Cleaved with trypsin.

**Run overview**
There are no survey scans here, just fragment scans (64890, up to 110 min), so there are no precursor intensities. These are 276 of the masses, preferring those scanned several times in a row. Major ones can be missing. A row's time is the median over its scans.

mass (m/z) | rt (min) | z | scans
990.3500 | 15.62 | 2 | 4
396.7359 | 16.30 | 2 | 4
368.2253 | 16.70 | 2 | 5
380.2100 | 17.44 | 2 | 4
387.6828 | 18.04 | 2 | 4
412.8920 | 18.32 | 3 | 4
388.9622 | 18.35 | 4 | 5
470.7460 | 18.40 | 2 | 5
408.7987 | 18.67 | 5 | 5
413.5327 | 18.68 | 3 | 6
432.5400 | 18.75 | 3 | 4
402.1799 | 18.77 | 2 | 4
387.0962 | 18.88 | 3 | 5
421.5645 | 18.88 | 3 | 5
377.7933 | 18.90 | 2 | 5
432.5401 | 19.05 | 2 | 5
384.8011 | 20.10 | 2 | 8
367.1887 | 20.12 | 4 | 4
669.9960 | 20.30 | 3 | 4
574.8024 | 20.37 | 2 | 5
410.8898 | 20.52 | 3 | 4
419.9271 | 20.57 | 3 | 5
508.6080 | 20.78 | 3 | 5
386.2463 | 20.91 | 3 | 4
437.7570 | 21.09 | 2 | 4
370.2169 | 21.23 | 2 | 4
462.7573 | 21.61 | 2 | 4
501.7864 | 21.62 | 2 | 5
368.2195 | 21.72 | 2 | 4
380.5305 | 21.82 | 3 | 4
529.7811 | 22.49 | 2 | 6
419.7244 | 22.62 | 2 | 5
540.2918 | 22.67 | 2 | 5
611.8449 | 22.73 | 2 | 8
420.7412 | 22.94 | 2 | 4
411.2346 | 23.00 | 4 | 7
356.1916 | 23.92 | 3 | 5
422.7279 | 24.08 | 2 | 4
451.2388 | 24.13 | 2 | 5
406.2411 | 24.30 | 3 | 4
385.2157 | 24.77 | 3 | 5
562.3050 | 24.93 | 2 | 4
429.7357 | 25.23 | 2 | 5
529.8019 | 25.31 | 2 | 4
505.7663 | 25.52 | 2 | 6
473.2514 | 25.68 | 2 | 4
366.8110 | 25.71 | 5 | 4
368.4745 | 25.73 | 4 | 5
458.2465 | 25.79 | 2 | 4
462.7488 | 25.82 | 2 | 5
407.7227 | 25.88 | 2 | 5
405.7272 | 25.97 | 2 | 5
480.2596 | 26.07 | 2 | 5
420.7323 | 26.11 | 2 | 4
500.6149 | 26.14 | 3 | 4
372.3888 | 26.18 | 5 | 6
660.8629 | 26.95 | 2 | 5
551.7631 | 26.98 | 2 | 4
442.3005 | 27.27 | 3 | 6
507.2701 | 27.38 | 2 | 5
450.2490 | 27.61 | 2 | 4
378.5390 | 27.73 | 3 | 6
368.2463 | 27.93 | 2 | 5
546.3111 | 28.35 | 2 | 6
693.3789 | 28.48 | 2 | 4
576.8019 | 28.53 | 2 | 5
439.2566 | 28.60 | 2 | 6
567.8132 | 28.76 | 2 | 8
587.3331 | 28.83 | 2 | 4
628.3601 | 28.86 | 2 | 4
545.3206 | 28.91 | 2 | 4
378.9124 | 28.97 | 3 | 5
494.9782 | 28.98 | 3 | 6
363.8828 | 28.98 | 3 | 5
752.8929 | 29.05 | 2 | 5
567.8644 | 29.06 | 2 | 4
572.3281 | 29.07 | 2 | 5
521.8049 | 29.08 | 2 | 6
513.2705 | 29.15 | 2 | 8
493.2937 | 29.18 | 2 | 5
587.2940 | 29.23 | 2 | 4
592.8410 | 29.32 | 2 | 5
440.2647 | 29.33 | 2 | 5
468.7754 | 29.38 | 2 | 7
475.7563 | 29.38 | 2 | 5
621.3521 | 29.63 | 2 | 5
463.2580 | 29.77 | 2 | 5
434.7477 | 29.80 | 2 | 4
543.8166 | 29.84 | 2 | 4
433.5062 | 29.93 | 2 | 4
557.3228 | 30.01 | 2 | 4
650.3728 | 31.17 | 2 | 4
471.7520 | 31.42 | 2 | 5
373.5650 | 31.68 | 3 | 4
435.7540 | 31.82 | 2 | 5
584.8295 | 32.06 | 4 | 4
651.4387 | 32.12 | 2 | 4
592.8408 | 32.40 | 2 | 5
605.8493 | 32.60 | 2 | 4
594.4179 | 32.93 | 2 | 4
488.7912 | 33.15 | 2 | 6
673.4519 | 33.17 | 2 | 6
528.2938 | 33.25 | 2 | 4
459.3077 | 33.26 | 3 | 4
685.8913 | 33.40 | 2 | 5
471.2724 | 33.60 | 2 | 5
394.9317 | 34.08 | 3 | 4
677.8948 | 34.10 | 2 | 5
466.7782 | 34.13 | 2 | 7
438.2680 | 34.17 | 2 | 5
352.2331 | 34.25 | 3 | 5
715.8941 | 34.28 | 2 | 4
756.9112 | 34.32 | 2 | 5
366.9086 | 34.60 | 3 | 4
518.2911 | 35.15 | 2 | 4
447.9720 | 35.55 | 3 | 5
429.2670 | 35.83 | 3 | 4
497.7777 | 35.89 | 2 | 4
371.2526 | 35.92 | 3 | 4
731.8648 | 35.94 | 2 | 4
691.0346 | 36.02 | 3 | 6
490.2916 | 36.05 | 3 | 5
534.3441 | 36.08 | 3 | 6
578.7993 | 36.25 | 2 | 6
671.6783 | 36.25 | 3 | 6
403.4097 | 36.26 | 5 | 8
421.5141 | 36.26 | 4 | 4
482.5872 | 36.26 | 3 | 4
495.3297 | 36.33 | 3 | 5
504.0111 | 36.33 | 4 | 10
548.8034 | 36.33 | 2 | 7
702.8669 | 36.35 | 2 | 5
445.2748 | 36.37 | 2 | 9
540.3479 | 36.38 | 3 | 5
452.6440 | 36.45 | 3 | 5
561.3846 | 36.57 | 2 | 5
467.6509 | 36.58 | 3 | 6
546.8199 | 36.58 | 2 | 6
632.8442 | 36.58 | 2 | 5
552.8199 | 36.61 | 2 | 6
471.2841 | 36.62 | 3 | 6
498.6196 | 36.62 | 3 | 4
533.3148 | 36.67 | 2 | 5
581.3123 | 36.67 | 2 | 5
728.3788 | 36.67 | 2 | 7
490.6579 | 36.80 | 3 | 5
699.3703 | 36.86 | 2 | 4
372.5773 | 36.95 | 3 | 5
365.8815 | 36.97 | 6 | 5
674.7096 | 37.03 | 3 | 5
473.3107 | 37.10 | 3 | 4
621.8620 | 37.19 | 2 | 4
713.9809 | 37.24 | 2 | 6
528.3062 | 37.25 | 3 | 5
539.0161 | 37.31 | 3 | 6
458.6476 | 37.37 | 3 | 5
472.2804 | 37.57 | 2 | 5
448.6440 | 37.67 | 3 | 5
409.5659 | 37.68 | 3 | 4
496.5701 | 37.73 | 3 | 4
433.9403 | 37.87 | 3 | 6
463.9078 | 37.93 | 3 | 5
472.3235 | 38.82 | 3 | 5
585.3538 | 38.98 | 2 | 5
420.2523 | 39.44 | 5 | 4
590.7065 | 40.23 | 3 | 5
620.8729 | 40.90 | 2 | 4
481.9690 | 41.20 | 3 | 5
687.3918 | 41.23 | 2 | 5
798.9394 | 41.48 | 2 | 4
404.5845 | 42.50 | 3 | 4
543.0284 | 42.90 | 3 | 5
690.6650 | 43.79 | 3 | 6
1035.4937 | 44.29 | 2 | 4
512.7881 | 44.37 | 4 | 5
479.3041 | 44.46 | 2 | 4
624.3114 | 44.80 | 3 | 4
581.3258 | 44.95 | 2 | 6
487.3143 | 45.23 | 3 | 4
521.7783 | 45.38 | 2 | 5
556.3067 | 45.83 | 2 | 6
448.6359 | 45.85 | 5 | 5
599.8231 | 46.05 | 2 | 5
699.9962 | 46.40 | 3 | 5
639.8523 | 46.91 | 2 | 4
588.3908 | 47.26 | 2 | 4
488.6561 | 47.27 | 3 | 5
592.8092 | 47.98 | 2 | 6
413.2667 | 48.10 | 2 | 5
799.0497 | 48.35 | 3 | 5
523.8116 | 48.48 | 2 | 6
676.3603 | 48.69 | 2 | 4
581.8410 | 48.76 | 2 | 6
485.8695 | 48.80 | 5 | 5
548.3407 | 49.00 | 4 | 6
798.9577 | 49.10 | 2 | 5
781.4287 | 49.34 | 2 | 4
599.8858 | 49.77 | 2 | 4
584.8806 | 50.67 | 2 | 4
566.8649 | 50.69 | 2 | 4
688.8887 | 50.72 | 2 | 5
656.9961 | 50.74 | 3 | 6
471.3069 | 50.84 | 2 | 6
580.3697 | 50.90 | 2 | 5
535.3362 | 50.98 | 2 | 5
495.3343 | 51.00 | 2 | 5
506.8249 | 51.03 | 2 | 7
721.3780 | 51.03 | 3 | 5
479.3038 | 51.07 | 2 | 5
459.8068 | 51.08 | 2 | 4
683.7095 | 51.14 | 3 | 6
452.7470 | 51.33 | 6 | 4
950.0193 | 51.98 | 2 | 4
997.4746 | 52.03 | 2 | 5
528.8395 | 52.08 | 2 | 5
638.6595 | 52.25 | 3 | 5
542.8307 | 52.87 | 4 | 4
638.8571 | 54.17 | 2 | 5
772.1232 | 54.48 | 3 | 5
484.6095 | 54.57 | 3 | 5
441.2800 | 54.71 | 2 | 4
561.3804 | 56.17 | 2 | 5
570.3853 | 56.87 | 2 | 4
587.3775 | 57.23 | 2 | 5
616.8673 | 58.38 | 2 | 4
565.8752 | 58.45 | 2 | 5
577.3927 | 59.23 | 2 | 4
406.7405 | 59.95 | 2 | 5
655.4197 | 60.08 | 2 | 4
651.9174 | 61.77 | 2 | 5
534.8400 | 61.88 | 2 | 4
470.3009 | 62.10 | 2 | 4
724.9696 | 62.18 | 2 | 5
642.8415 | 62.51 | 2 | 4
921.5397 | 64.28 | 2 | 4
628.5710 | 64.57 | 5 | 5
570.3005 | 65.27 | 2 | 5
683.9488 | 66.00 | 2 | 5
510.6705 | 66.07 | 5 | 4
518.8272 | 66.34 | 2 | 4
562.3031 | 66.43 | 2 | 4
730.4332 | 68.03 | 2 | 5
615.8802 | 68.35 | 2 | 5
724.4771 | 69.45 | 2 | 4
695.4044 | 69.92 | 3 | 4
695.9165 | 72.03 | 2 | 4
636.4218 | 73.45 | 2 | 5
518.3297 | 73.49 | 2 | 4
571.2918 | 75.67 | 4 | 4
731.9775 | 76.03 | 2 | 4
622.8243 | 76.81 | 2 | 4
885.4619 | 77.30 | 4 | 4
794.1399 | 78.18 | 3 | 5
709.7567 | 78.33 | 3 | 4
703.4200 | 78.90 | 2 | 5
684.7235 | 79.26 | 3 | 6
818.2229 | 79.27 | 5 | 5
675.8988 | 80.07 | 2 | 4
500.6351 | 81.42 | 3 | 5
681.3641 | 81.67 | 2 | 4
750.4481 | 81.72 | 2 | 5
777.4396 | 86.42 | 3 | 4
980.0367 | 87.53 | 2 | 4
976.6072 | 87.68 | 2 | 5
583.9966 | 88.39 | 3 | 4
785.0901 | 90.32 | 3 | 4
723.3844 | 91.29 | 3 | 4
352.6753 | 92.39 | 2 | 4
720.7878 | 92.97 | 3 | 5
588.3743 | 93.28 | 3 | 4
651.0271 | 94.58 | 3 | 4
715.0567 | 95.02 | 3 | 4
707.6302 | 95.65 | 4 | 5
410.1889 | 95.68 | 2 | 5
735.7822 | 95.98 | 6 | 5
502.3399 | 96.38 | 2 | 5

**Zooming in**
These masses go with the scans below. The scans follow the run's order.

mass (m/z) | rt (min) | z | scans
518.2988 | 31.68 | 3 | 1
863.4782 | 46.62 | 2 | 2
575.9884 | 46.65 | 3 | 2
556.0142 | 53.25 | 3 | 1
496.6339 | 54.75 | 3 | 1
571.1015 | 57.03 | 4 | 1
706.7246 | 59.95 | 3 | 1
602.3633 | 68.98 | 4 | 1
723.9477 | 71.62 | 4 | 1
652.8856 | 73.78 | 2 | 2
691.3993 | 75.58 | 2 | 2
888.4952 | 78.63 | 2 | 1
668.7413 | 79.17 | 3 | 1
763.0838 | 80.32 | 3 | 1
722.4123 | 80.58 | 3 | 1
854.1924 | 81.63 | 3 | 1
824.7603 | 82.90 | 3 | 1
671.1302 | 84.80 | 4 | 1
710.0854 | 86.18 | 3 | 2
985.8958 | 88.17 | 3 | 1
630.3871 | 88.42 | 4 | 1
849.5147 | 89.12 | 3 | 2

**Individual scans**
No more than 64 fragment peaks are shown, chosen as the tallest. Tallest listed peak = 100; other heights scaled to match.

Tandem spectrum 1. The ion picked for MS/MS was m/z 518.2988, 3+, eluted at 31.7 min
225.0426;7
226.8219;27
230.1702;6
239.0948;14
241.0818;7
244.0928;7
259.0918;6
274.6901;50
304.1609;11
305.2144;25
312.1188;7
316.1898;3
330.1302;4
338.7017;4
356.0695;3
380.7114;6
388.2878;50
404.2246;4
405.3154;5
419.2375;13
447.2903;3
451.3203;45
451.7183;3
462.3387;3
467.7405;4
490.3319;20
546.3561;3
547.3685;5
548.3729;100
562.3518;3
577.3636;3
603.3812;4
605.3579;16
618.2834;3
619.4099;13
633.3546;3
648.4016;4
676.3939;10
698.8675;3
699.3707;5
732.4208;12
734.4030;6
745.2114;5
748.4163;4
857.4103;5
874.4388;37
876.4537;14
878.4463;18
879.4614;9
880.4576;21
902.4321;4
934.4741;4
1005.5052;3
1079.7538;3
Sequence: ADGK[TMTpro]EEAPK[TMTpro]
Confidence: firm
Assigned peaks:
m/z 244.0928: b_3
m/z 274.6901: y_2²⁺
m/z 305.2144: tag ion
m/z 312.1188: internal-EEA-H2O
m/z 330.1302: internal-EEA
m/z 338.7017: b_4²⁺
m/z 451.3203: y_1
m/z 467.7405: b_6²⁺
m/z 548.3729: y_2
m/z 605.3579: internal-DGK[TMTpro]
m/z 619.4099: y_3
m/z 648.4016: a_4
m/z 676.3939: b_4
m/z 732.4208: y_8-H2O²⁺
m/z 734.4030: internal-DGK[TMTpro]E
m/z 748.4163: internal-GK[TMTpro]EE
m/z 934.4741: b_6

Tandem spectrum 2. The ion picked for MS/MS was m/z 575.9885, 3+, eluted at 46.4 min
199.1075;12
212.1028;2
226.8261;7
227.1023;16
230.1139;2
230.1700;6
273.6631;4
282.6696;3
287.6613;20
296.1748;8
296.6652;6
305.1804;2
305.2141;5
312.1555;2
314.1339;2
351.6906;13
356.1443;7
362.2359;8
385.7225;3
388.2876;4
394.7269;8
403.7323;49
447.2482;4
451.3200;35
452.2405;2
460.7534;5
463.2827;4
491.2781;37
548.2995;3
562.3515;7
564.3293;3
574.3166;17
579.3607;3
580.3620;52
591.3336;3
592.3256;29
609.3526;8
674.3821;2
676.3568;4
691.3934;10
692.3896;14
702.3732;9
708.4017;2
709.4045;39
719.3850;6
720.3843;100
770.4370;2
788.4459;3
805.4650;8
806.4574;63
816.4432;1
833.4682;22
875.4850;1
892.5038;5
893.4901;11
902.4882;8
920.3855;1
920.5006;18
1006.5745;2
Sequence: [TMTpro]-GETQLSPEEK[TMTpro]
Confidence: firm
Assigned peaks:
m/z 199.1075: internal-PE-CO
m/z 212.1028: internal-TQ-H2O
m/z 227.1023: internal-PE
m/z 230.1139: internal-TQ
m/z 305.2141: tag ion
m/z 314.1339: internal-SPE
m/z 356.1443: internal-PEE
m/z 362.2359: b_1
m/z 394.7269: y_4-H2O²⁺
m/z 403.7323: y_4²⁺
m/z 447.2482: y_5²⁺
m/z 451.3200: y_1
m/z 463.2827: a_2
m/z 491.2781: b_2
m/z 562.3515: y_2-H2O
m/z 564.3293: a_3
m/z 574.3166: b_3-H2O
m/z 580.3620: y_2
m/z 592.3256: b_3
m/z 691.3934: y_3-H2O
m/z 692.3896: a_4
m/z 702.3732: b_4-H2O
m/z 709.4045: y_3
m/z 720.3843: b_4
m/z 788.4459: y_4-H2O
m/z 806.4574: y_4
m/z 816.4432: b_5-NH3
m/z 833.4682: b_5
m/z 875.4850: y_5-H2O
m/z 892.5038: a_6
m/z 893.4901: y_5
m/z 902.4882: b_6-H2O
m/z 920.5006: b_6
m/z 1006.5745: y_6

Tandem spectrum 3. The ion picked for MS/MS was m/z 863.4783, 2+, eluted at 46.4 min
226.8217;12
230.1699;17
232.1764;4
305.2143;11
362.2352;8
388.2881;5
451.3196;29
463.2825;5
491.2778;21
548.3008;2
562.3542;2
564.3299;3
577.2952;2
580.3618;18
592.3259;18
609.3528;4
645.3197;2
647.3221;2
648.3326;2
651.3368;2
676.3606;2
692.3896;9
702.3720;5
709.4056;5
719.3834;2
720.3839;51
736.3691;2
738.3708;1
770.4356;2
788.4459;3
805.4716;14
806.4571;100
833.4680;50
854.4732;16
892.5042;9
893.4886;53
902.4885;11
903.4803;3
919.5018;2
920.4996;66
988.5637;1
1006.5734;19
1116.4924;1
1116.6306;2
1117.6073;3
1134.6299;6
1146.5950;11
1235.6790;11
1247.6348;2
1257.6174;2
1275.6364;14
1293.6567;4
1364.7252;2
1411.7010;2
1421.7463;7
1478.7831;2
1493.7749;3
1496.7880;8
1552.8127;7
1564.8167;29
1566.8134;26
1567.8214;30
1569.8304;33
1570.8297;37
The same neutral mass as scan 2, at another charge and at about the same time. The peaks in common include scan 2's b_5, b_6, y_1, y_2, y_3, y_4, y_5 and y_6.
Sequence: [TMTpro]-GETQLSPEEK[TMTpro]
Confidence: firm
Assigned peaks:
m/z 305.2143: tag ion
m/z 362.2352: b_1
m/z 451.3196: y_1
m/z 463.2825: a_2
m/z 491.2778: b_2
m/z 562.3542: y_2-H2O
m/z 564.3299: a_3
m/z 580.3618: y_2
m/z 592.3259: b_3
m/z 692.3896: a_4
m/z 702.3720: b_4-H2O
m/z 709.4056: y_3
m/z 720.3839: b_4
m/z 788.4459: y_4-H2O
m/z 805.4716: a_5
m/z 806.4571: y_4
m/z 833.4680: b_5
m/z 854.4732: precursor-H2O²⁺
m/z 892.5042: a_6
m/z 893.4886: y_5
m/z 902.4885: b_6-H2O
m/z 903.4803: b_6-NH3
m/z 920.4996: b_6
m/z 988.5637: y_6-H2O
m/z 1006.5734: y_6
m/z 1116.6306: y_7-H2O
m/z 1117.6073: y_7-NH3
m/z 1134.6299: y_7
m/z 1146.5950: b_8
m/z 1235.6790: y_8
m/z 1247.6348: a_9
m/z 1257.6174: b_9-H2O
m/z 1275.6364: b_9
m/z 1364.7252: y_9

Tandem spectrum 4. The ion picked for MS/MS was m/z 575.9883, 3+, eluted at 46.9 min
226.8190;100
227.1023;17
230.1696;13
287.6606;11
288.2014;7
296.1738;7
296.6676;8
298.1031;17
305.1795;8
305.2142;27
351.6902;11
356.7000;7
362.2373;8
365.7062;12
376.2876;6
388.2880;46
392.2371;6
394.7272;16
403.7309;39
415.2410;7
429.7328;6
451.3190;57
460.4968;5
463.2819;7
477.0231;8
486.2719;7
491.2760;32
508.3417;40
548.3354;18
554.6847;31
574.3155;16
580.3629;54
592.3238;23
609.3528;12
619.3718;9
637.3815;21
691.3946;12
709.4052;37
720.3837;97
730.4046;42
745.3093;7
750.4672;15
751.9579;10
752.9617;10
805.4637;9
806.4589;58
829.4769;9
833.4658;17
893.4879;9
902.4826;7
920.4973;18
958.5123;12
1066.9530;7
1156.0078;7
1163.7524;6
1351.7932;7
Same precursor as scan 2 and at about the same time. Shared peaks include that scan's b_5, b_6, y_1, y_2, y_3, y_4, y_4²⁺ and y_5.
Sequence: [TMTpro]-GETQLSPEEK[TMTpro]
Confidence: firm
Assigned peaks:
m/z 227.1023: internal-PE
m/z 305.2142: tag ion
m/z 362.2373: b_1
m/z 394.7272: y_4-H2O²⁺
m/z 403.7309: y_4²⁺
m/z 451.3190: y_1
m/z 463.2819: a_2
m/z 491.2760: b_2
m/z 574.3155: b_3-H2O
m/z 580.3629: y_2
m/z 592.3238: b_3
m/z 691.3946: y_3-H2O
m/z 709.4052: y_3
m/z 720.3837: b_4
m/z 806.4589: y_4
m/z 833.4658: b_5
m/z 893.4879: y_5
m/z 902.4826: b_6-H2O
m/z 920.4973: b_6

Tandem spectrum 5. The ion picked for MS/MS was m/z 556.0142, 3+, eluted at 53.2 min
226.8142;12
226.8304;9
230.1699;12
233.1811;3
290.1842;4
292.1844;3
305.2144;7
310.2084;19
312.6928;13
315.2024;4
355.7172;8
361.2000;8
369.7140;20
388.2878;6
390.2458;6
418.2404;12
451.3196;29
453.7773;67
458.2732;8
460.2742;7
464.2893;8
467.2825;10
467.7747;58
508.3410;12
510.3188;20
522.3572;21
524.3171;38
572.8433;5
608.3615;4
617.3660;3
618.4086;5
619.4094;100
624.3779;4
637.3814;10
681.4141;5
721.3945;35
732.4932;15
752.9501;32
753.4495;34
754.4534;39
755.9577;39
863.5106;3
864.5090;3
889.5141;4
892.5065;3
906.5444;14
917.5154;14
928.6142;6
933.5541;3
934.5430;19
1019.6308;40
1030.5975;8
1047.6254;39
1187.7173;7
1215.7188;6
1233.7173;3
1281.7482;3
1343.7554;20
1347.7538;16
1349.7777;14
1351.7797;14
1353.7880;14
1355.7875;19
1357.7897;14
Sequence: [TMTpro]-YRNPVIPAK[TMTpro]
Confidence: firm
Assigned peaks:
m/z 305.2144: tag ion
m/z 310.2084: y_3²⁺
m/z 312.6928: b_2²⁺
m/z 361.2000: b_3-NH3²⁺
m/z 369.7140: b_3²⁺
m/z 418.2404: b_4²⁺
m/z 451.3196: y_1
m/z 467.7747: b_5²⁺
m/z 522.3572: y_2
m/z 524.3171: b_6²⁺
m/z 572.8433: b_7²⁺
m/z 608.3615: b_8²⁺
m/z 619.4094: y_3
m/z 624.3779: b_2
m/z 721.3945: b_3-NH3
m/z 732.4932: y_4
m/z 906.5444: a_5
m/z 917.5154: b_5-NH3
m/z 928.6142: y_6
m/z 934.5430: b_5
m/z 1019.6308: a_6
m/z 1030.5975: b_6-NH3
m/z 1047.6254: b_6
m/z 1187.7173: a_8
m/z 1215.7188: b_8

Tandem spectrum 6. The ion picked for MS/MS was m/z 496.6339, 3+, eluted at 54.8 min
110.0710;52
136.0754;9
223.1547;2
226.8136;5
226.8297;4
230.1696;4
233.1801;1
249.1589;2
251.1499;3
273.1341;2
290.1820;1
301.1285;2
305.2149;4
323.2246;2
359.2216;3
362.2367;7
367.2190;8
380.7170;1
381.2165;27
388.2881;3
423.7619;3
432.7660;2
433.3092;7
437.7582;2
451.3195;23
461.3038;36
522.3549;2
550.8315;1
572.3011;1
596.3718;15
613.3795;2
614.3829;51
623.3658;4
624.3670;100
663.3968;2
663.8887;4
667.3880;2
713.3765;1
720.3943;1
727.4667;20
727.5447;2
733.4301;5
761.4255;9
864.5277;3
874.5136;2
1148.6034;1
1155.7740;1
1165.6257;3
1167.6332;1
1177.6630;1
Sequence: [TMTpro]-GVYHLYK[TMTpro]
Confidence: firm
Assigned peaks:
m/z 110.0710: H immonium
m/z 136.0754: Y immonium
m/z 223.1547: internal-HL-CO
m/z 251.1499: internal-HL
m/z 273.1341: internal-YH-CO
m/z 301.1285: internal-YH
m/z 305.2149: tag ion
m/z 362.2367: b_1
m/z 381.2165: b_4²⁺
m/z 432.7660: y_4²⁺
m/z 433.3092: a_2
m/z 437.7582: b_5²⁺
m/z 451.3195: y_1
m/z 461.3038: b_2
m/z 596.3718: a_3
m/z 614.3829: y_2
m/z 624.3670: b_3
m/z 727.4667: y_3
m/z 733.4301: a_4
m/z 761.4255: b_4
m/z 864.5277: y_4
m/z 874.5136: b_5

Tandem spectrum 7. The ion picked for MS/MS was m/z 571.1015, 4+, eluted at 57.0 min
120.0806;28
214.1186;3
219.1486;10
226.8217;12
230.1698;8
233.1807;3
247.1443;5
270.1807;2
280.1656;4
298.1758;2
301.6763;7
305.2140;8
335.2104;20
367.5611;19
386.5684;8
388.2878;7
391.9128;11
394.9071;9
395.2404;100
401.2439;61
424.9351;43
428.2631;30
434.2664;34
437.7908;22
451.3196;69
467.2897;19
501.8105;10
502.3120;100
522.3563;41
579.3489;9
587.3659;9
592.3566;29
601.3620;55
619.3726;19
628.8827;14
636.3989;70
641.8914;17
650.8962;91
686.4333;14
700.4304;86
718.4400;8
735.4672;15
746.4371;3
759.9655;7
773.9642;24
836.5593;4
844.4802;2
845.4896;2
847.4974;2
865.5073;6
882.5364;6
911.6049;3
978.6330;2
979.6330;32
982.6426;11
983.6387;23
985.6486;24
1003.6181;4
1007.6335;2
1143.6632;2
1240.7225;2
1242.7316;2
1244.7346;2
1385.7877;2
Sequence: [TMTpro]-K[TMTpro]HEPTVVFVNAK[TMTpro]
Confidence: firm
Assigned peaks:
m/z 120.0806: F immonium
m/z 214.1186: internal-VN
m/z 219.1486: internal-VF-CO
m/z 247.1443: internal-VF
m/z 280.1656: internal-PTV-H2O
m/z 298.1758: internal-PTV
m/z 305.2140: tag ion
m/z 335.2104: b_3³⁺
m/z 367.5611: b_4³⁺
m/z 401.2439: b_5³⁺
m/z 434.2664: b_6³⁺
m/z 437.7908: b_2²⁺
m/z 451.3196: y_1
m/z 467.2897: b_7³⁺
m/z 502.3120: b_3²⁺
m/z 522.3563: y_2
m/z 592.3566: b_5-H2O²⁺
m/z 601.3620: b_5²⁺
m/z 619.3726: y_3-NH3
m/z 636.3989: y_3
m/z 641.8914: b_6-H2O²⁺
m/z 650.8962: b_6²⁺
m/z 700.4304: b_7²⁺
m/z 718.4400: y_4-NH3
m/z 735.4672: y_4
m/z 773.9642: b_8²⁺
m/z 865.5073: y_5-NH3
m/z 882.5364: y_5
m/z 1003.6181: b_3

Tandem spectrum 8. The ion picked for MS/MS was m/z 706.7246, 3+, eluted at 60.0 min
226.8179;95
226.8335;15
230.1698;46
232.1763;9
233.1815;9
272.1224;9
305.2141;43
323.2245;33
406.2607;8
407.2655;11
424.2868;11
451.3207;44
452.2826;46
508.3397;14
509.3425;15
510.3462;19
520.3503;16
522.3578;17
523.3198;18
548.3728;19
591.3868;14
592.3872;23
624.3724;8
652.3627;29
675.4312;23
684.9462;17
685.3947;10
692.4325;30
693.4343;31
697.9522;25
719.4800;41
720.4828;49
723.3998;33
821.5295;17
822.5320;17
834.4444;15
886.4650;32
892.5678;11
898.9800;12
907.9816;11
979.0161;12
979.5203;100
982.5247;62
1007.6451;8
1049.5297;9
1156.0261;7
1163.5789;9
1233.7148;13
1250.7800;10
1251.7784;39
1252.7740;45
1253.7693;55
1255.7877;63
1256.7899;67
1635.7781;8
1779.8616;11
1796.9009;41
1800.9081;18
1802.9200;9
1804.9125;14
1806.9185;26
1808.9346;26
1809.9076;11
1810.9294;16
Sequence: unknown

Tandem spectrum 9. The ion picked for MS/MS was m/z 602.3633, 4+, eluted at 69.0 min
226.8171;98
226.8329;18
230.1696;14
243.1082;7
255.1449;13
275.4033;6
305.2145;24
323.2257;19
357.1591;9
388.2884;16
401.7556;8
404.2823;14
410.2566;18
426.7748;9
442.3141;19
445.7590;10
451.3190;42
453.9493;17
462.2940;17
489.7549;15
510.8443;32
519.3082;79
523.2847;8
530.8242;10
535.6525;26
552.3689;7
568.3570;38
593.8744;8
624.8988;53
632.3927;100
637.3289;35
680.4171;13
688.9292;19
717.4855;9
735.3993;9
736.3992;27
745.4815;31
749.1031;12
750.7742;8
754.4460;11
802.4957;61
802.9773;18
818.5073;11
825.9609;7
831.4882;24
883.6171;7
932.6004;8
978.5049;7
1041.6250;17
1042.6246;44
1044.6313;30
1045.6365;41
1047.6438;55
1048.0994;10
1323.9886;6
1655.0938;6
Sequence: [TMTpro]-VDIIGPMQIDHK[TMTpro]K[TMTpro]
Confidence: firm
Assigned peaks:
m/z 305.2145: tag ion
m/z 357.1591: internal-PMQ
m/z 404.2823: b_1
m/z 442.3141: y_2²⁺
m/z 451.3190: y_1
m/z 510.8443: y_3²⁺
m/z 519.3082: b_2
m/z 535.6525: y_8³⁺
m/z 568.3570: y_4²⁺
m/z 624.8988: y_5²⁺
m/z 632.3927: b_3
m/z 680.4171: y_6-NH3²⁺
m/z 688.9292: y_6²⁺
m/z 717.4855: a_4
m/z 745.4815: b_4
m/z 754.4460: y_7²⁺
m/z 802.4957: b_5
m/z 802.9773: y_8²⁺
m/z 831.4882: y_9²⁺
m/z 883.6171: y_2

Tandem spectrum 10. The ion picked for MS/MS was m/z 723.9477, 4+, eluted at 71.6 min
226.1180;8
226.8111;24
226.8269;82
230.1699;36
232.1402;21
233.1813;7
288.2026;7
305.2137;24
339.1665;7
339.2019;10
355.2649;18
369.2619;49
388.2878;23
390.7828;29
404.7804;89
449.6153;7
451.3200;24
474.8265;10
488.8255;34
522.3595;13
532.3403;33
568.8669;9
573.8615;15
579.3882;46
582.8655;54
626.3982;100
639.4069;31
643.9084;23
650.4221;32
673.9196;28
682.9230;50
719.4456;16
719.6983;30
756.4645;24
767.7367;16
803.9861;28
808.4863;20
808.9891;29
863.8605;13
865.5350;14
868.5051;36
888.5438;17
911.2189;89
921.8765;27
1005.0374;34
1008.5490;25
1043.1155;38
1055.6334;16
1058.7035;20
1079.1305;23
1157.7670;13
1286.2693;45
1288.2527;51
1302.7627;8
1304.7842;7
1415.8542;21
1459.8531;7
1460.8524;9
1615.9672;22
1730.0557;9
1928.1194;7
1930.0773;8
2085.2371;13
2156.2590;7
Sequence: [TMTpro]-K[TMTpro]APASTLSLEEVK[TMTpro]PQIIR
Confidence: firm
Assigned peaks:
m/z 226.1180: internal-PQ
m/z 288.2026: y_2
m/z 305.2137: tag ion
m/z 339.2019: internal-PQI
m/z 369.2619: b_1²⁺
m/z 404.7804: b_2²⁺
m/z 488.8255: b_4²⁺
m/z 532.3403: b_5²⁺
m/z 573.8615: b_6-H2O²⁺
m/z 579.3882: y_7²⁺
m/z 582.8655: b_6²⁺
m/z 626.3982: y_5
m/z 639.4069: b_7²⁺
m/z 643.9084: y_8²⁺
m/z 673.9196: b_8-H2O²⁺
m/z 682.9230: b_8²⁺
m/z 719.4456: precursor-H2O⁴⁺
m/z 719.6983: precursor-NH3⁴⁺
m/z 756.4645: b_13³⁺
m/z 803.9861: b_10²⁺
m/z 808.4863: y_11²⁺
m/z 808.9891: y_11²⁺ M+1
m/z 868.5051: b_11²⁺
m/z 1043.1155: y_16²⁺
m/z 1058.7035: y_6
m/z 1157.7670: y_7
m/z 1415.8542: y_9
m/z 1615.9672: y_11
m/z 2085.2371: y_16
m/z 2156.2590: y_17

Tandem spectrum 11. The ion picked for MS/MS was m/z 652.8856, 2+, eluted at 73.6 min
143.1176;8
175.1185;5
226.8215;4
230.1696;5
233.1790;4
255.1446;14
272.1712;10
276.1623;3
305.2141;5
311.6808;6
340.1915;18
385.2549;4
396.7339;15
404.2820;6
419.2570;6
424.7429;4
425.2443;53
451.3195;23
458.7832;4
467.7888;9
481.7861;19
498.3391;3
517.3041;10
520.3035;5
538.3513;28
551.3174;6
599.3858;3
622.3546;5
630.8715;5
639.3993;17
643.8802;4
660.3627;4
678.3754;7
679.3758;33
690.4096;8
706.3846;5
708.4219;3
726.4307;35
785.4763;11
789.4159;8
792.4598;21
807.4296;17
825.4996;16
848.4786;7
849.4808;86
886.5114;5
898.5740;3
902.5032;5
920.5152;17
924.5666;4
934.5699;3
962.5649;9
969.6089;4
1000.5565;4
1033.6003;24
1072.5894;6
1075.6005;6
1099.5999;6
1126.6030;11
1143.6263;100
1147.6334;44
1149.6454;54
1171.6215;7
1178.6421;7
Sequence: [TMTpro]-NTWTLLPR
Confidence: firm
Assigned peaks:
m/z 175.1185: y_1
m/z 255.1446: y_2-NH3
m/z 272.1712: y_2
m/z 305.2141: tag ion
m/z 385.2549: y_3
m/z 419.2570: b_1
m/z 498.3391: y_4
m/z 520.3035: b_2
m/z 599.3858: y_5
m/z 643.8802: precursor-H2O²⁺
m/z 706.3846: b_3
m/z 789.4159: b_4-H2O
m/z 807.4296: b_4
m/z 886.5114: y_7
m/z 902.5032: b_5-H2O
m/z 920.5152: b_5
m/z 1033.6003: b_6
Likely interfering peptide: [TMTpro]-VM[Oxidation]AGLGIAVVSTSK[TMTpro] (3+, m/z 653.06): y_1 451.3195, y_2 538.3513, b_2 551.3174, b_3 622.3546, y_3 639.3993, b_4 679.3758, y_4 726.4307, b_5 792.4598, y_5 825.4996, b_6 849.4808, y_6 924.5666, b_7 962.5649

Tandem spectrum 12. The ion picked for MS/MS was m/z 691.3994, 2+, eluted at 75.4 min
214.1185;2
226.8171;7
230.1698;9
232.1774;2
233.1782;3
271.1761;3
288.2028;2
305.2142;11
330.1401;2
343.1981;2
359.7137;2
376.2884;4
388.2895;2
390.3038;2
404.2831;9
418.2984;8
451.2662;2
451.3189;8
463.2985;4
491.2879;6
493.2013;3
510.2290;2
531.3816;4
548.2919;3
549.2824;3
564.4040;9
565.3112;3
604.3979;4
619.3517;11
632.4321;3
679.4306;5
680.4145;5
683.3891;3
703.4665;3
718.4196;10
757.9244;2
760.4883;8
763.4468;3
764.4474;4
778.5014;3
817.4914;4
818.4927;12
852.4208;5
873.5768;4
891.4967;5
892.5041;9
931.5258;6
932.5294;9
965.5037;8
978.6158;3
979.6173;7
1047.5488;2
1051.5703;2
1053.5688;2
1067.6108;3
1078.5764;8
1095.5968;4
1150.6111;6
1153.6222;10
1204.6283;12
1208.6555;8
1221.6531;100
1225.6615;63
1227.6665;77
Sequence: [TMTpro]-WQVVNYIR
Confidence: good
Assigned peaks:
m/z 271.1761: y_2-NH3
m/z 288.2028: y_2
m/z 305.2142: tag ion
m/z 451.2662: y_3
m/z 463.2985: a_1
m/z 491.2879: b_1
m/z 548.2919: y_4-NH3
m/z 565.3112: y_4
m/z 619.3517: b_2
m/z 718.4196: b_3
m/z 763.4468: y_6
m/z 817.4914: b_4
m/z 891.4967: y_7
m/z 931.5258: b_5

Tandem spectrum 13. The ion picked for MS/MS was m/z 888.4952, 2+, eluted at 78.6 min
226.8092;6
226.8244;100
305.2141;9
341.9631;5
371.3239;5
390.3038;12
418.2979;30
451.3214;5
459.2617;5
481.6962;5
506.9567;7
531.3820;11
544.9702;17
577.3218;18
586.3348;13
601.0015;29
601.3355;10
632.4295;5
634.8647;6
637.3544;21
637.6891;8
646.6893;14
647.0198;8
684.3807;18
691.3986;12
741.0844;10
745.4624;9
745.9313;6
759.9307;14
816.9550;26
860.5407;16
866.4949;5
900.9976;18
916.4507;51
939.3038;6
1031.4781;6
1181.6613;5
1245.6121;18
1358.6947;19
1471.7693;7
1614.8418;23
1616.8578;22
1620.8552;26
Sequence: [TMTpro]-LITIDYGYGVTTR
Confidence: good
Assigned peaks:
m/z 305.2141: tag ion
m/z 390.3038: a_1
m/z 418.2979: b_1
m/z 531.3820: b_2
m/z 632.4295: b_3
m/z 860.5407: b_5
m/z 916.4507: y_8
m/z 1031.4781: y_9
m/z 1245.6121: y_11
m/z 1358.6947: y_12

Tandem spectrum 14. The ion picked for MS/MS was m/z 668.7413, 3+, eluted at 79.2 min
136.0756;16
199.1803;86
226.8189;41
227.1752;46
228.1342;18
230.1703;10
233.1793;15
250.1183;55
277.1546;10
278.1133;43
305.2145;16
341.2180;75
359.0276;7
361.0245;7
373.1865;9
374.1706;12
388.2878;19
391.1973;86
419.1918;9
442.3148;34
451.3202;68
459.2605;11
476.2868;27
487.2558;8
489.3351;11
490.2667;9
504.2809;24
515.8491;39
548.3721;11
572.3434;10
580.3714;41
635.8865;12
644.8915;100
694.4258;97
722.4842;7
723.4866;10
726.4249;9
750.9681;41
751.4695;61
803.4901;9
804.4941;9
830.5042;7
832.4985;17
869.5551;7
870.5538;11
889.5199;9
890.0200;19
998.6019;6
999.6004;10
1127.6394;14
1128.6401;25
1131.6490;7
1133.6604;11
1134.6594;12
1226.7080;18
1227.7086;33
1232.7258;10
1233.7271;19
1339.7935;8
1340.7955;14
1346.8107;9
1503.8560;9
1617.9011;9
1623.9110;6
Sequence: LINYLVEEFK[TMTpro]K[TMTpro]
Confidence: firm
Assigned peaks:
m/z 136.0756: Y immonium
m/z 199.1803: a_2
m/z 227.1752: b_2
m/z 228.1342: internal-IN
m/z 250.1183: internal-NY-CO
m/z 277.1546: internal-YL
m/z 278.1133: internal-NY
m/z 305.2145: tag ion
m/z 341.2180: b_3
m/z 391.1973: internal-INY
m/z 442.3148: y_2²⁺
m/z 451.3202: y_1
m/z 476.2868: a_4
m/z 487.2558: b_4-NH3
m/z 490.2667: internal-NYLV
m/z 504.2809: b_4
m/z 515.8491: y_3²⁺
m/z 580.3714: y_4²⁺
m/z 635.8865: y_5-H2O²⁺
m/z 644.8915: y_5²⁺
m/z 694.4258: y_6²⁺
m/z 750.9681: y_7²⁺
m/z 751.4695: y_7²⁺ M+1
m/z 832.4985: y_8²⁺
m/z 889.5199: y_9²⁺
m/z 890.0200: y_9²⁺ M+1

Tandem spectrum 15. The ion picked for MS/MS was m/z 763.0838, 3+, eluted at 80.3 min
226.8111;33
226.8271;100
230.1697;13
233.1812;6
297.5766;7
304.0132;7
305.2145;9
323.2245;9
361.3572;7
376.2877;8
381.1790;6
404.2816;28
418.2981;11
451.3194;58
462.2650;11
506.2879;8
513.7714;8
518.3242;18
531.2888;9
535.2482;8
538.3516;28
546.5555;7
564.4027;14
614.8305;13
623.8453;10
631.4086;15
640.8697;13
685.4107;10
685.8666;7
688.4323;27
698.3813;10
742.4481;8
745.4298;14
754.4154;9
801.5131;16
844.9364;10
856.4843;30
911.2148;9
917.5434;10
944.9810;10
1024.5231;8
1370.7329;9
Sequence: [TMTpro]-VNLGLDNNTWGGGFSK[TMTpro]
Confidence: firm
Assigned peaks:
m/z 305.2145: tag ion
m/z 376.2877: a_1
m/z 404.2816: b_1
m/z 451.3194: y_1
m/z 518.3242: b_2
m/z 538.3516: y_2
m/z 631.4086: b_3
m/z 688.4323: b_4
m/z 742.4481: y_4
m/z 801.5131: b_5
m/z 856.4843: y_6

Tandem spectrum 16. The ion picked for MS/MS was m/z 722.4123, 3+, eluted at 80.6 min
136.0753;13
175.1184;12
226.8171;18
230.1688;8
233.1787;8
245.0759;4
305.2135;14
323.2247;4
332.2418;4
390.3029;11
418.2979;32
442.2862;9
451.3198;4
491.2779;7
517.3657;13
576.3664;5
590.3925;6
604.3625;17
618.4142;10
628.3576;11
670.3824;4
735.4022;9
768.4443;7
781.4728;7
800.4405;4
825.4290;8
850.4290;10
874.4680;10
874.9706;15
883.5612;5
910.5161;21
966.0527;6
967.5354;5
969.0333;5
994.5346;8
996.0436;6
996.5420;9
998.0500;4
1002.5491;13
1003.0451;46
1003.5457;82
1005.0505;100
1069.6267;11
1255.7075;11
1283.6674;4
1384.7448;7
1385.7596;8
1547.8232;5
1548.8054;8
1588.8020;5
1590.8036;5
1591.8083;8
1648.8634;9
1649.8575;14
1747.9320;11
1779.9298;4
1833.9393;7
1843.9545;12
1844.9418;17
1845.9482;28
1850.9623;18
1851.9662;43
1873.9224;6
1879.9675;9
Sequence: [TMTpro]-IVTYEWGEYLK[TMTpro]R
Confidence: firm
Assigned peaks:
m/z 136.0753: Y immonium
m/z 175.1184: y_1
m/z 305.2135: tag ion
m/z 390.3029: a_1
m/z 418.2979: b_1
m/z 442.2862: y_4²⁺
m/z 517.3657: b_2
m/z 590.3925: y_2-NH3
m/z 618.4142: b_3
m/z 628.3576: y_7²⁺
m/z 781.4728: b_4
m/z 874.4680: y_11²⁺
m/z 874.9706: y_11²⁺ M+1
m/z 883.5612: y_4
m/z 910.5161: b_5
m/z 1069.6267: y_6
m/z 1255.7075: y_7
m/z 1384.7448: y_8
m/z 1385.7596: y_8 M+1
m/z 1547.8232: y_9
m/z 1648.8634: y_10
m/z 1649.8575: y_10 M+1
m/z 1747.9320: y_11

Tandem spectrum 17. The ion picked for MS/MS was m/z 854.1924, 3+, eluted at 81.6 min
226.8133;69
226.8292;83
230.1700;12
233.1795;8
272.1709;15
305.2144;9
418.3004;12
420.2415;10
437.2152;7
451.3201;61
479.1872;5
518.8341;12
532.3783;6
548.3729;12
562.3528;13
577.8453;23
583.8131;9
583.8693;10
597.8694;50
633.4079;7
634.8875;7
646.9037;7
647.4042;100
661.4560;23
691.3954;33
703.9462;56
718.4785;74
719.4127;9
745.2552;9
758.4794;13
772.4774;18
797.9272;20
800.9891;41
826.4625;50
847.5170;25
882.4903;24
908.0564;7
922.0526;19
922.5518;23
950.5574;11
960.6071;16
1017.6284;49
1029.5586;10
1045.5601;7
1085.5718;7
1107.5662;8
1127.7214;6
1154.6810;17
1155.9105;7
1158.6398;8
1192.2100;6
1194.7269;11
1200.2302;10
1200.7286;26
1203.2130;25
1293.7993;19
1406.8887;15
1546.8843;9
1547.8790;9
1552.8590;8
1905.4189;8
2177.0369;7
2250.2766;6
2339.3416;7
Sequence: [TMTpro]-DK[TMTpro]AISAVIHGLEGPIK[TMTpro]
Confidence: firm
Assigned peaks:
m/z 305.2144: tag ion
m/z 420.2415: b_1
m/z 437.2152: internal-HGLE
m/z 451.3201: y_1
m/z 518.8341: b_4²⁺
m/z 562.3528: b_5²⁺
m/z 577.8453: y_8²⁺
m/z 597.8694: b_6²⁺
m/z 647.4042: b_7²⁺
m/z 661.4560: y_3
m/z 703.9462: b_8²⁺
m/z 718.4785: y_4
m/z 772.4774: b_9²⁺
m/z 800.9891: b_10²⁺
m/z 847.5170: y_5
m/z 922.0526: b_12²⁺
m/z 922.5518: b_12²⁺ M+1
m/z 950.5574: b_13²⁺
m/z 960.6071: y_6
m/z 1017.6284: y_7
m/z 1154.6810: y_8
m/z 1194.7269: b_6
m/z 1293.7993: b_7
m/z 1406.8887: b_8

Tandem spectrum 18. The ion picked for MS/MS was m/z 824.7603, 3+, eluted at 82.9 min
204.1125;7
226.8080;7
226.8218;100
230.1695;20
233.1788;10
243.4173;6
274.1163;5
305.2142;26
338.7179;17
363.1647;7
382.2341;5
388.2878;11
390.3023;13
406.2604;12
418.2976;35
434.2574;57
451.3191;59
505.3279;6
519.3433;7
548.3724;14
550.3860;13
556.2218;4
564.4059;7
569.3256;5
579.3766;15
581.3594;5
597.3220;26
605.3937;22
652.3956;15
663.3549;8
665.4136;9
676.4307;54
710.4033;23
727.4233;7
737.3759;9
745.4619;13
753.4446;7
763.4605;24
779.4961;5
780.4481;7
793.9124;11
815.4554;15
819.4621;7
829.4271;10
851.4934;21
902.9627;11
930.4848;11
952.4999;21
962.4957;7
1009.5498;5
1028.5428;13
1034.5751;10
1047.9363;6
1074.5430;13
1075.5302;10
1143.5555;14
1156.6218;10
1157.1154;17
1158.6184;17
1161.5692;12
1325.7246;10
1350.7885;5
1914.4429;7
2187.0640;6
Sequence: [TMTpro]-ISFYDGSSWQSFSPQK[TMTpro]
Confidence: firm
Assigned peaks:
m/z 305.2142: tag ion
m/z 338.7179: y_3²⁺
m/z 363.1647: internal-QSF
m/z 382.2341: y_4²⁺
m/z 390.3023: a_1
m/z 418.2976: b_1
m/z 451.3191: y_1
m/z 505.3279: b_2
m/z 579.3766: y_2
m/z 652.3956: b_3
m/z 676.4307: y_3
m/z 763.4605: y_4
m/z 815.4554: b_4
m/z 930.4848: b_5
m/z 1074.5430: b_7
m/z 1143.5555: b_8-H2O
m/z 1161.5692: b_8

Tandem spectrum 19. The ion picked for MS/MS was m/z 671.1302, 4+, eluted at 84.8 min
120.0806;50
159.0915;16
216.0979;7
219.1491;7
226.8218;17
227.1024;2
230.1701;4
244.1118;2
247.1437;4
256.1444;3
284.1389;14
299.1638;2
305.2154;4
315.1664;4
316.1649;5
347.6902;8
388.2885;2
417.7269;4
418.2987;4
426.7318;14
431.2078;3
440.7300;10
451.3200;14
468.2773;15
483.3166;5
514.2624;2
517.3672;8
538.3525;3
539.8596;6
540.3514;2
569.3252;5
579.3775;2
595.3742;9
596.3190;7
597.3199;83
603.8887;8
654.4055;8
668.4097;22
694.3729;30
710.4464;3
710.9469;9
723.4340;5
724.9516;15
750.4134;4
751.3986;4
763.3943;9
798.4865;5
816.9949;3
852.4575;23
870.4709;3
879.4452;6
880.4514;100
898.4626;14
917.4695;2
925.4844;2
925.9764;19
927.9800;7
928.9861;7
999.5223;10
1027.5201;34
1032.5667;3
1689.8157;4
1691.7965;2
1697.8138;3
Sequence: [TMTpro]-LK[TMTpro]DLQEIFM[Oxidation]DTGAGSK[TMTpro]
Confidence: firm
Assigned peaks:
m/z 120.0806: F immonium
m/z 216.0979: internal-AGS
m/z 305.2154: tag ion
m/z 418.2987: b_1
m/z 451.3200: y_1
m/z 483.3166: b_3²⁺
m/z 538.3525: y_2
m/z 539.8596: b_4²⁺
m/z 595.3742: y_3
m/z 603.8887: b_5²⁺
m/z 668.4097: b_6²⁺
m/z 723.4340: y_5
m/z 724.9516: b_7²⁺
m/z 798.4865: b_8²⁺

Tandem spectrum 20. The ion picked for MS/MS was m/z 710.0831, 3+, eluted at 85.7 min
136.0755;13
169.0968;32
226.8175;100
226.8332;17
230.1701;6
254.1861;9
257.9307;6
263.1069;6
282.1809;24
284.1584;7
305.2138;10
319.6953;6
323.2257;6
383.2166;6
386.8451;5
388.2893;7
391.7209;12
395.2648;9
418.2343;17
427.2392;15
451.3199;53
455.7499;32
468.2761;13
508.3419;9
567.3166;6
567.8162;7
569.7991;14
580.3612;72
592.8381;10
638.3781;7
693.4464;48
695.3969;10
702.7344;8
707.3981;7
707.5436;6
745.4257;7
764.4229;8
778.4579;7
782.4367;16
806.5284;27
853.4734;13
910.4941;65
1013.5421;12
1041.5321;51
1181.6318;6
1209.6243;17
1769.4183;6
Sequence: [TMTpro]-YLGGSAGMPAILIEK[TMTpro]
Confidence: firm
Assigned peaks:
m/z 136.0755: Y immonium
m/z 169.0968: internal-PA
m/z 282.1809: internal-PAI
m/z 305.2138: tag ion
m/z 395.2648: internal-PAIL
m/z 451.3199: y_1
m/z 468.2761: b_1
m/z 580.3612: y_2
m/z 638.3781: b_3
m/z 693.4464: y_3
m/z 695.3969: b_4
m/z 764.4229: b_5-H2O
m/z 782.4367: b_5
m/z 806.5284: y_4
m/z 853.4734: b_6
m/z 910.4941: b_7
m/z 1013.5421: a_8
m/z 1041.5321: b_8
m/z 1181.6318: a_10
m/z 1209.6243: b_10

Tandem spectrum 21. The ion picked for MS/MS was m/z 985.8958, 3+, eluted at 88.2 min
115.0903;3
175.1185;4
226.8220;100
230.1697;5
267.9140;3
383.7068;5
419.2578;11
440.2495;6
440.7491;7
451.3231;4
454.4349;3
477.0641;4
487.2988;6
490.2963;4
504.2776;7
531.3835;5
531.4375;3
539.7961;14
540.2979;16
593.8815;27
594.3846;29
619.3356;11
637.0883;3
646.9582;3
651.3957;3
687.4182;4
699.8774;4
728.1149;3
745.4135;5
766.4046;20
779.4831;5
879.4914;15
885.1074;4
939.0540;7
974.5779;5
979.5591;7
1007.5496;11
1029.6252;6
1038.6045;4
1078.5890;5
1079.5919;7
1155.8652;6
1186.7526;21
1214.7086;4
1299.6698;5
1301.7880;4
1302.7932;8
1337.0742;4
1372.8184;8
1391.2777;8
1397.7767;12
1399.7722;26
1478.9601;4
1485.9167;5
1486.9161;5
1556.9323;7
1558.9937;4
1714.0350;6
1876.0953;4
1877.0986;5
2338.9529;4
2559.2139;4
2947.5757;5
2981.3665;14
Sequence: [TMTpro]-NAEFLQAYGVAIADGPLK[TMTpro]GLAAR as its M+2 isotope
Confidence: firm
Assigned peaks:
m/z 175.1185: y_1
m/z 419.2578: b_1
m/z 487.2988: y_5
m/z 490.2963: b_2
m/z 593.8815: y_9²⁺
m/z 594.3846: y_9²⁺ M+1
m/z 619.3356: b_3
m/z 651.3957: y_10²⁺
m/z 766.4046: b_4
m/z 879.4914: b_5
m/z 979.5591: precursor-NH3³⁺
m/z 1007.5496: b_6
m/z 1078.5890: b_7
m/z 1079.5919: b_7 M+1
m/z 1186.7526: y_9
m/z 1301.7880: y_10
m/z 1302.7932: y_10 M+1
m/z 1372.8184: y_11
m/z 1485.9167: y_12
m/z 1486.9161: y_12 M+1
m/z 1556.9323: y_13
m/z 1876.0953: y_16
m/z 1877.0986: y_16 M+1

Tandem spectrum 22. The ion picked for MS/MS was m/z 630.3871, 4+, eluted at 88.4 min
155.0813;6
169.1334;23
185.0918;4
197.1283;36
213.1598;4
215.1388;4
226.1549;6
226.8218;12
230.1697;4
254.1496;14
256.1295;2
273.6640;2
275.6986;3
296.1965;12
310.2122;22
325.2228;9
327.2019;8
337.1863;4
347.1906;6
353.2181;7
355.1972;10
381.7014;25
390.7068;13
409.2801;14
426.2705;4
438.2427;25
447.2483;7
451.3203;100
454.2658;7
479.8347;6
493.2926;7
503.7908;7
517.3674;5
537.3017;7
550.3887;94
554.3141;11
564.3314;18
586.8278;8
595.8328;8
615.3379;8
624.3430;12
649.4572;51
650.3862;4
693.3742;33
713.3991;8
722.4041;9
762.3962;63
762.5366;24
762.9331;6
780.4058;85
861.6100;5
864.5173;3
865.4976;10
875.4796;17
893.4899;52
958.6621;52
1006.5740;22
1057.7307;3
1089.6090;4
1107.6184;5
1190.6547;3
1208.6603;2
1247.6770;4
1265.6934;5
Sequence: [TMTpro]-TSAESILTTGPVVPVIVVK[TMTpro]
Confidence: firm
Assigned peaks:
m/z 155.0813: internal-GP
m/z 169.1334: internal-PV-CO
m/z 197.1283: internal-PV
m/z 213.1598: internal-VI
m/z 215.1388: internal-LT
m/z 254.1496: internal-GPV
m/z 256.1295: internal-TGP
m/z 275.6986: y_2²⁺
m/z 296.1965: internal-PVV
m/z 310.2122: internal-PVI
m/z 353.2181: internal-GPVV
m/z 355.1972: internal-TGPV
m/z 409.2801: internal-VPVI
m/z 451.3203: y_1
m/z 479.8347: y_6²⁺
m/z 493.2926: b_2
m/z 550.3887: y_2
m/z 564.3314: b_3
m/z 649.4572: y_3
m/z 693.3742: b_4
m/z 762.3962: b_5-H2O
m/z 762.5366: y_4
m/z 780.4058: b_5
m/z 861.6100: y_5
m/z 865.4976: a_6
m/z 875.4796: b_6-H2O
m/z 893.4899: b_6
m/z 958.6621: y_6
m/z 1006.5740: b_7
m/z 1057.7307: y_7
m/z 1089.6090: b_8-H2O
m/z 1107.6184: b_8
m/z 1190.6547: b_9-H2O
m/z 1208.6603: b_9
m/z 1247.6770: b_10-H2O
m/z 1265.6934: b_10

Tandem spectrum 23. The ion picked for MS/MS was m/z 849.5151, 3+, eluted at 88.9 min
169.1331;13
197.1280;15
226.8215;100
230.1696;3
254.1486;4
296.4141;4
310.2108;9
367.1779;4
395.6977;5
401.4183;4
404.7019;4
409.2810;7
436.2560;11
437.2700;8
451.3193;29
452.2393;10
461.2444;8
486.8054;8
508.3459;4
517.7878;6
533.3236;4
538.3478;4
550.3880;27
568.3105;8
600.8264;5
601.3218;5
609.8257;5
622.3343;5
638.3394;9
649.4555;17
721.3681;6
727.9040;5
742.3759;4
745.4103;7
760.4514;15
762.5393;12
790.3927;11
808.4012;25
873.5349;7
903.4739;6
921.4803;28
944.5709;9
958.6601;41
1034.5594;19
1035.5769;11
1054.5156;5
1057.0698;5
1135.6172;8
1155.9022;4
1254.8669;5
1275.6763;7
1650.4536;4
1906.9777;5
Against scan 22, this peptide measures about 28.00 Da heavier. Recurring here: that scan's y_1, y_2, y_3, y_4 and y_6. Moved by the same mass: scan 22's b_4 to 721.3681, b_5 to 808.4012, b_6 to 921.4803, b_7 to 1034.5594, b_8 to 1135.6172.
Sequence: [TMTpro]-TS[Formyl]AESILTTGPVVPVIVVK[TMTpro]
Confidence: tentative
Alternative assignments: [TMTpro]-T[Formyl]SAESILTTGPVVPVIVVK[TMTpro] - speculative
The site of the modification is ambiguous.
Assigned peaks for the first candidate:
m/z 254.1486: internal-GPV
m/z 310.2108: internal-PVI
m/z 409.2810: internal-VPVI
m/z 451.3193: y_1
m/z 508.3459: internal-PVIVV
m/z 550.3880: y_2
m/z 649.4555: y_3
m/z 721.3681: b_4
m/z 762.5393: y_4
m/z 790.3927: b_5-H2O
m/z 808.4012: b_5
m/z 903.4739: b_6-H2O
m/z 921.4803: b_6
m/z 958.6601: y_6
m/z 1034.5594: b_7
m/z 1135.6172: b_8
m/z 1275.6763: b_10-H2O

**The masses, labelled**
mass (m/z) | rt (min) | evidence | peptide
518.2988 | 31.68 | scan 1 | ADGK[TMTpro]EEAPK[TMTpro]
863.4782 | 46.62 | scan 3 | [TMTpro]-GETQLSPEEK[TMTpro]
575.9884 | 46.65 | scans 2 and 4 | [TMTpro]-GETQLSPEEK[TMTpro]
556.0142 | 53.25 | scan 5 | [TMTpro]-YRNPVIPAK[TMTpro]
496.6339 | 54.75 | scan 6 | [TMTpro]-GVYHLYK[TMTpro]
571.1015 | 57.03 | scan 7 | [TMTpro]-K[TMTpro]HEPTVVFVNAK[TMTpro]
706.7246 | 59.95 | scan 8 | unknown
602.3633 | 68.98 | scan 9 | [TMTpro]-VDIIGPMQIDHK[TMTpro]K[TMTpro]
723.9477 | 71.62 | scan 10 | [TMTpro]-K[TMTpro]APASTLSLEEVK[TMTpro]PQIIR
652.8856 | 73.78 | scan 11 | [TMTpro]-NTWTLLPR
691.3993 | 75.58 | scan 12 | [TMTpro]-WQVVNYIR
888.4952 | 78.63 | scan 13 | [TMTpro]-LITIDYGYGVTTR
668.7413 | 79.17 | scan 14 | LINYLVEEFK[TMTpro]K[TMTpro]
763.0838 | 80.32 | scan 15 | [TMTpro]-VNLGLDNNTWGGGFSK[TMTpro]
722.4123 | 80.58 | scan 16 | [TMTpro]-IVTYEWGEYLK[TMTpro]R
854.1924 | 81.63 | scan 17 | [TMTpro]-DK[TMTpro]AISAVIHGLEGPIK[TMTpro]
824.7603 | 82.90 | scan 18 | [TMTpro]-ISFYDGSSWQSFSPQK[TMTpro]
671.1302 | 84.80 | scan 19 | [TMTpro]-LK[TMTpro]DLQEIFM[Oxidation]DTGAGSK[TMTpro]
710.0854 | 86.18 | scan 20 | [TMTpro]-YLGGSAGMPAILIEK[TMTpro]
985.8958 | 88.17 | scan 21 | [TMTpro]-NAEFLQAYGVAIADGPLK[TMTpro]GLAAR as its M+2 isotope
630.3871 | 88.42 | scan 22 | [TMTpro]-TSAESILTTGPVVPVIVVK[TMTpro]
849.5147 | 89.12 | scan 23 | [TMTpro]-TS[Formyl]AESILTTGPVVPVIVVK[TMTpro] (site uncertain)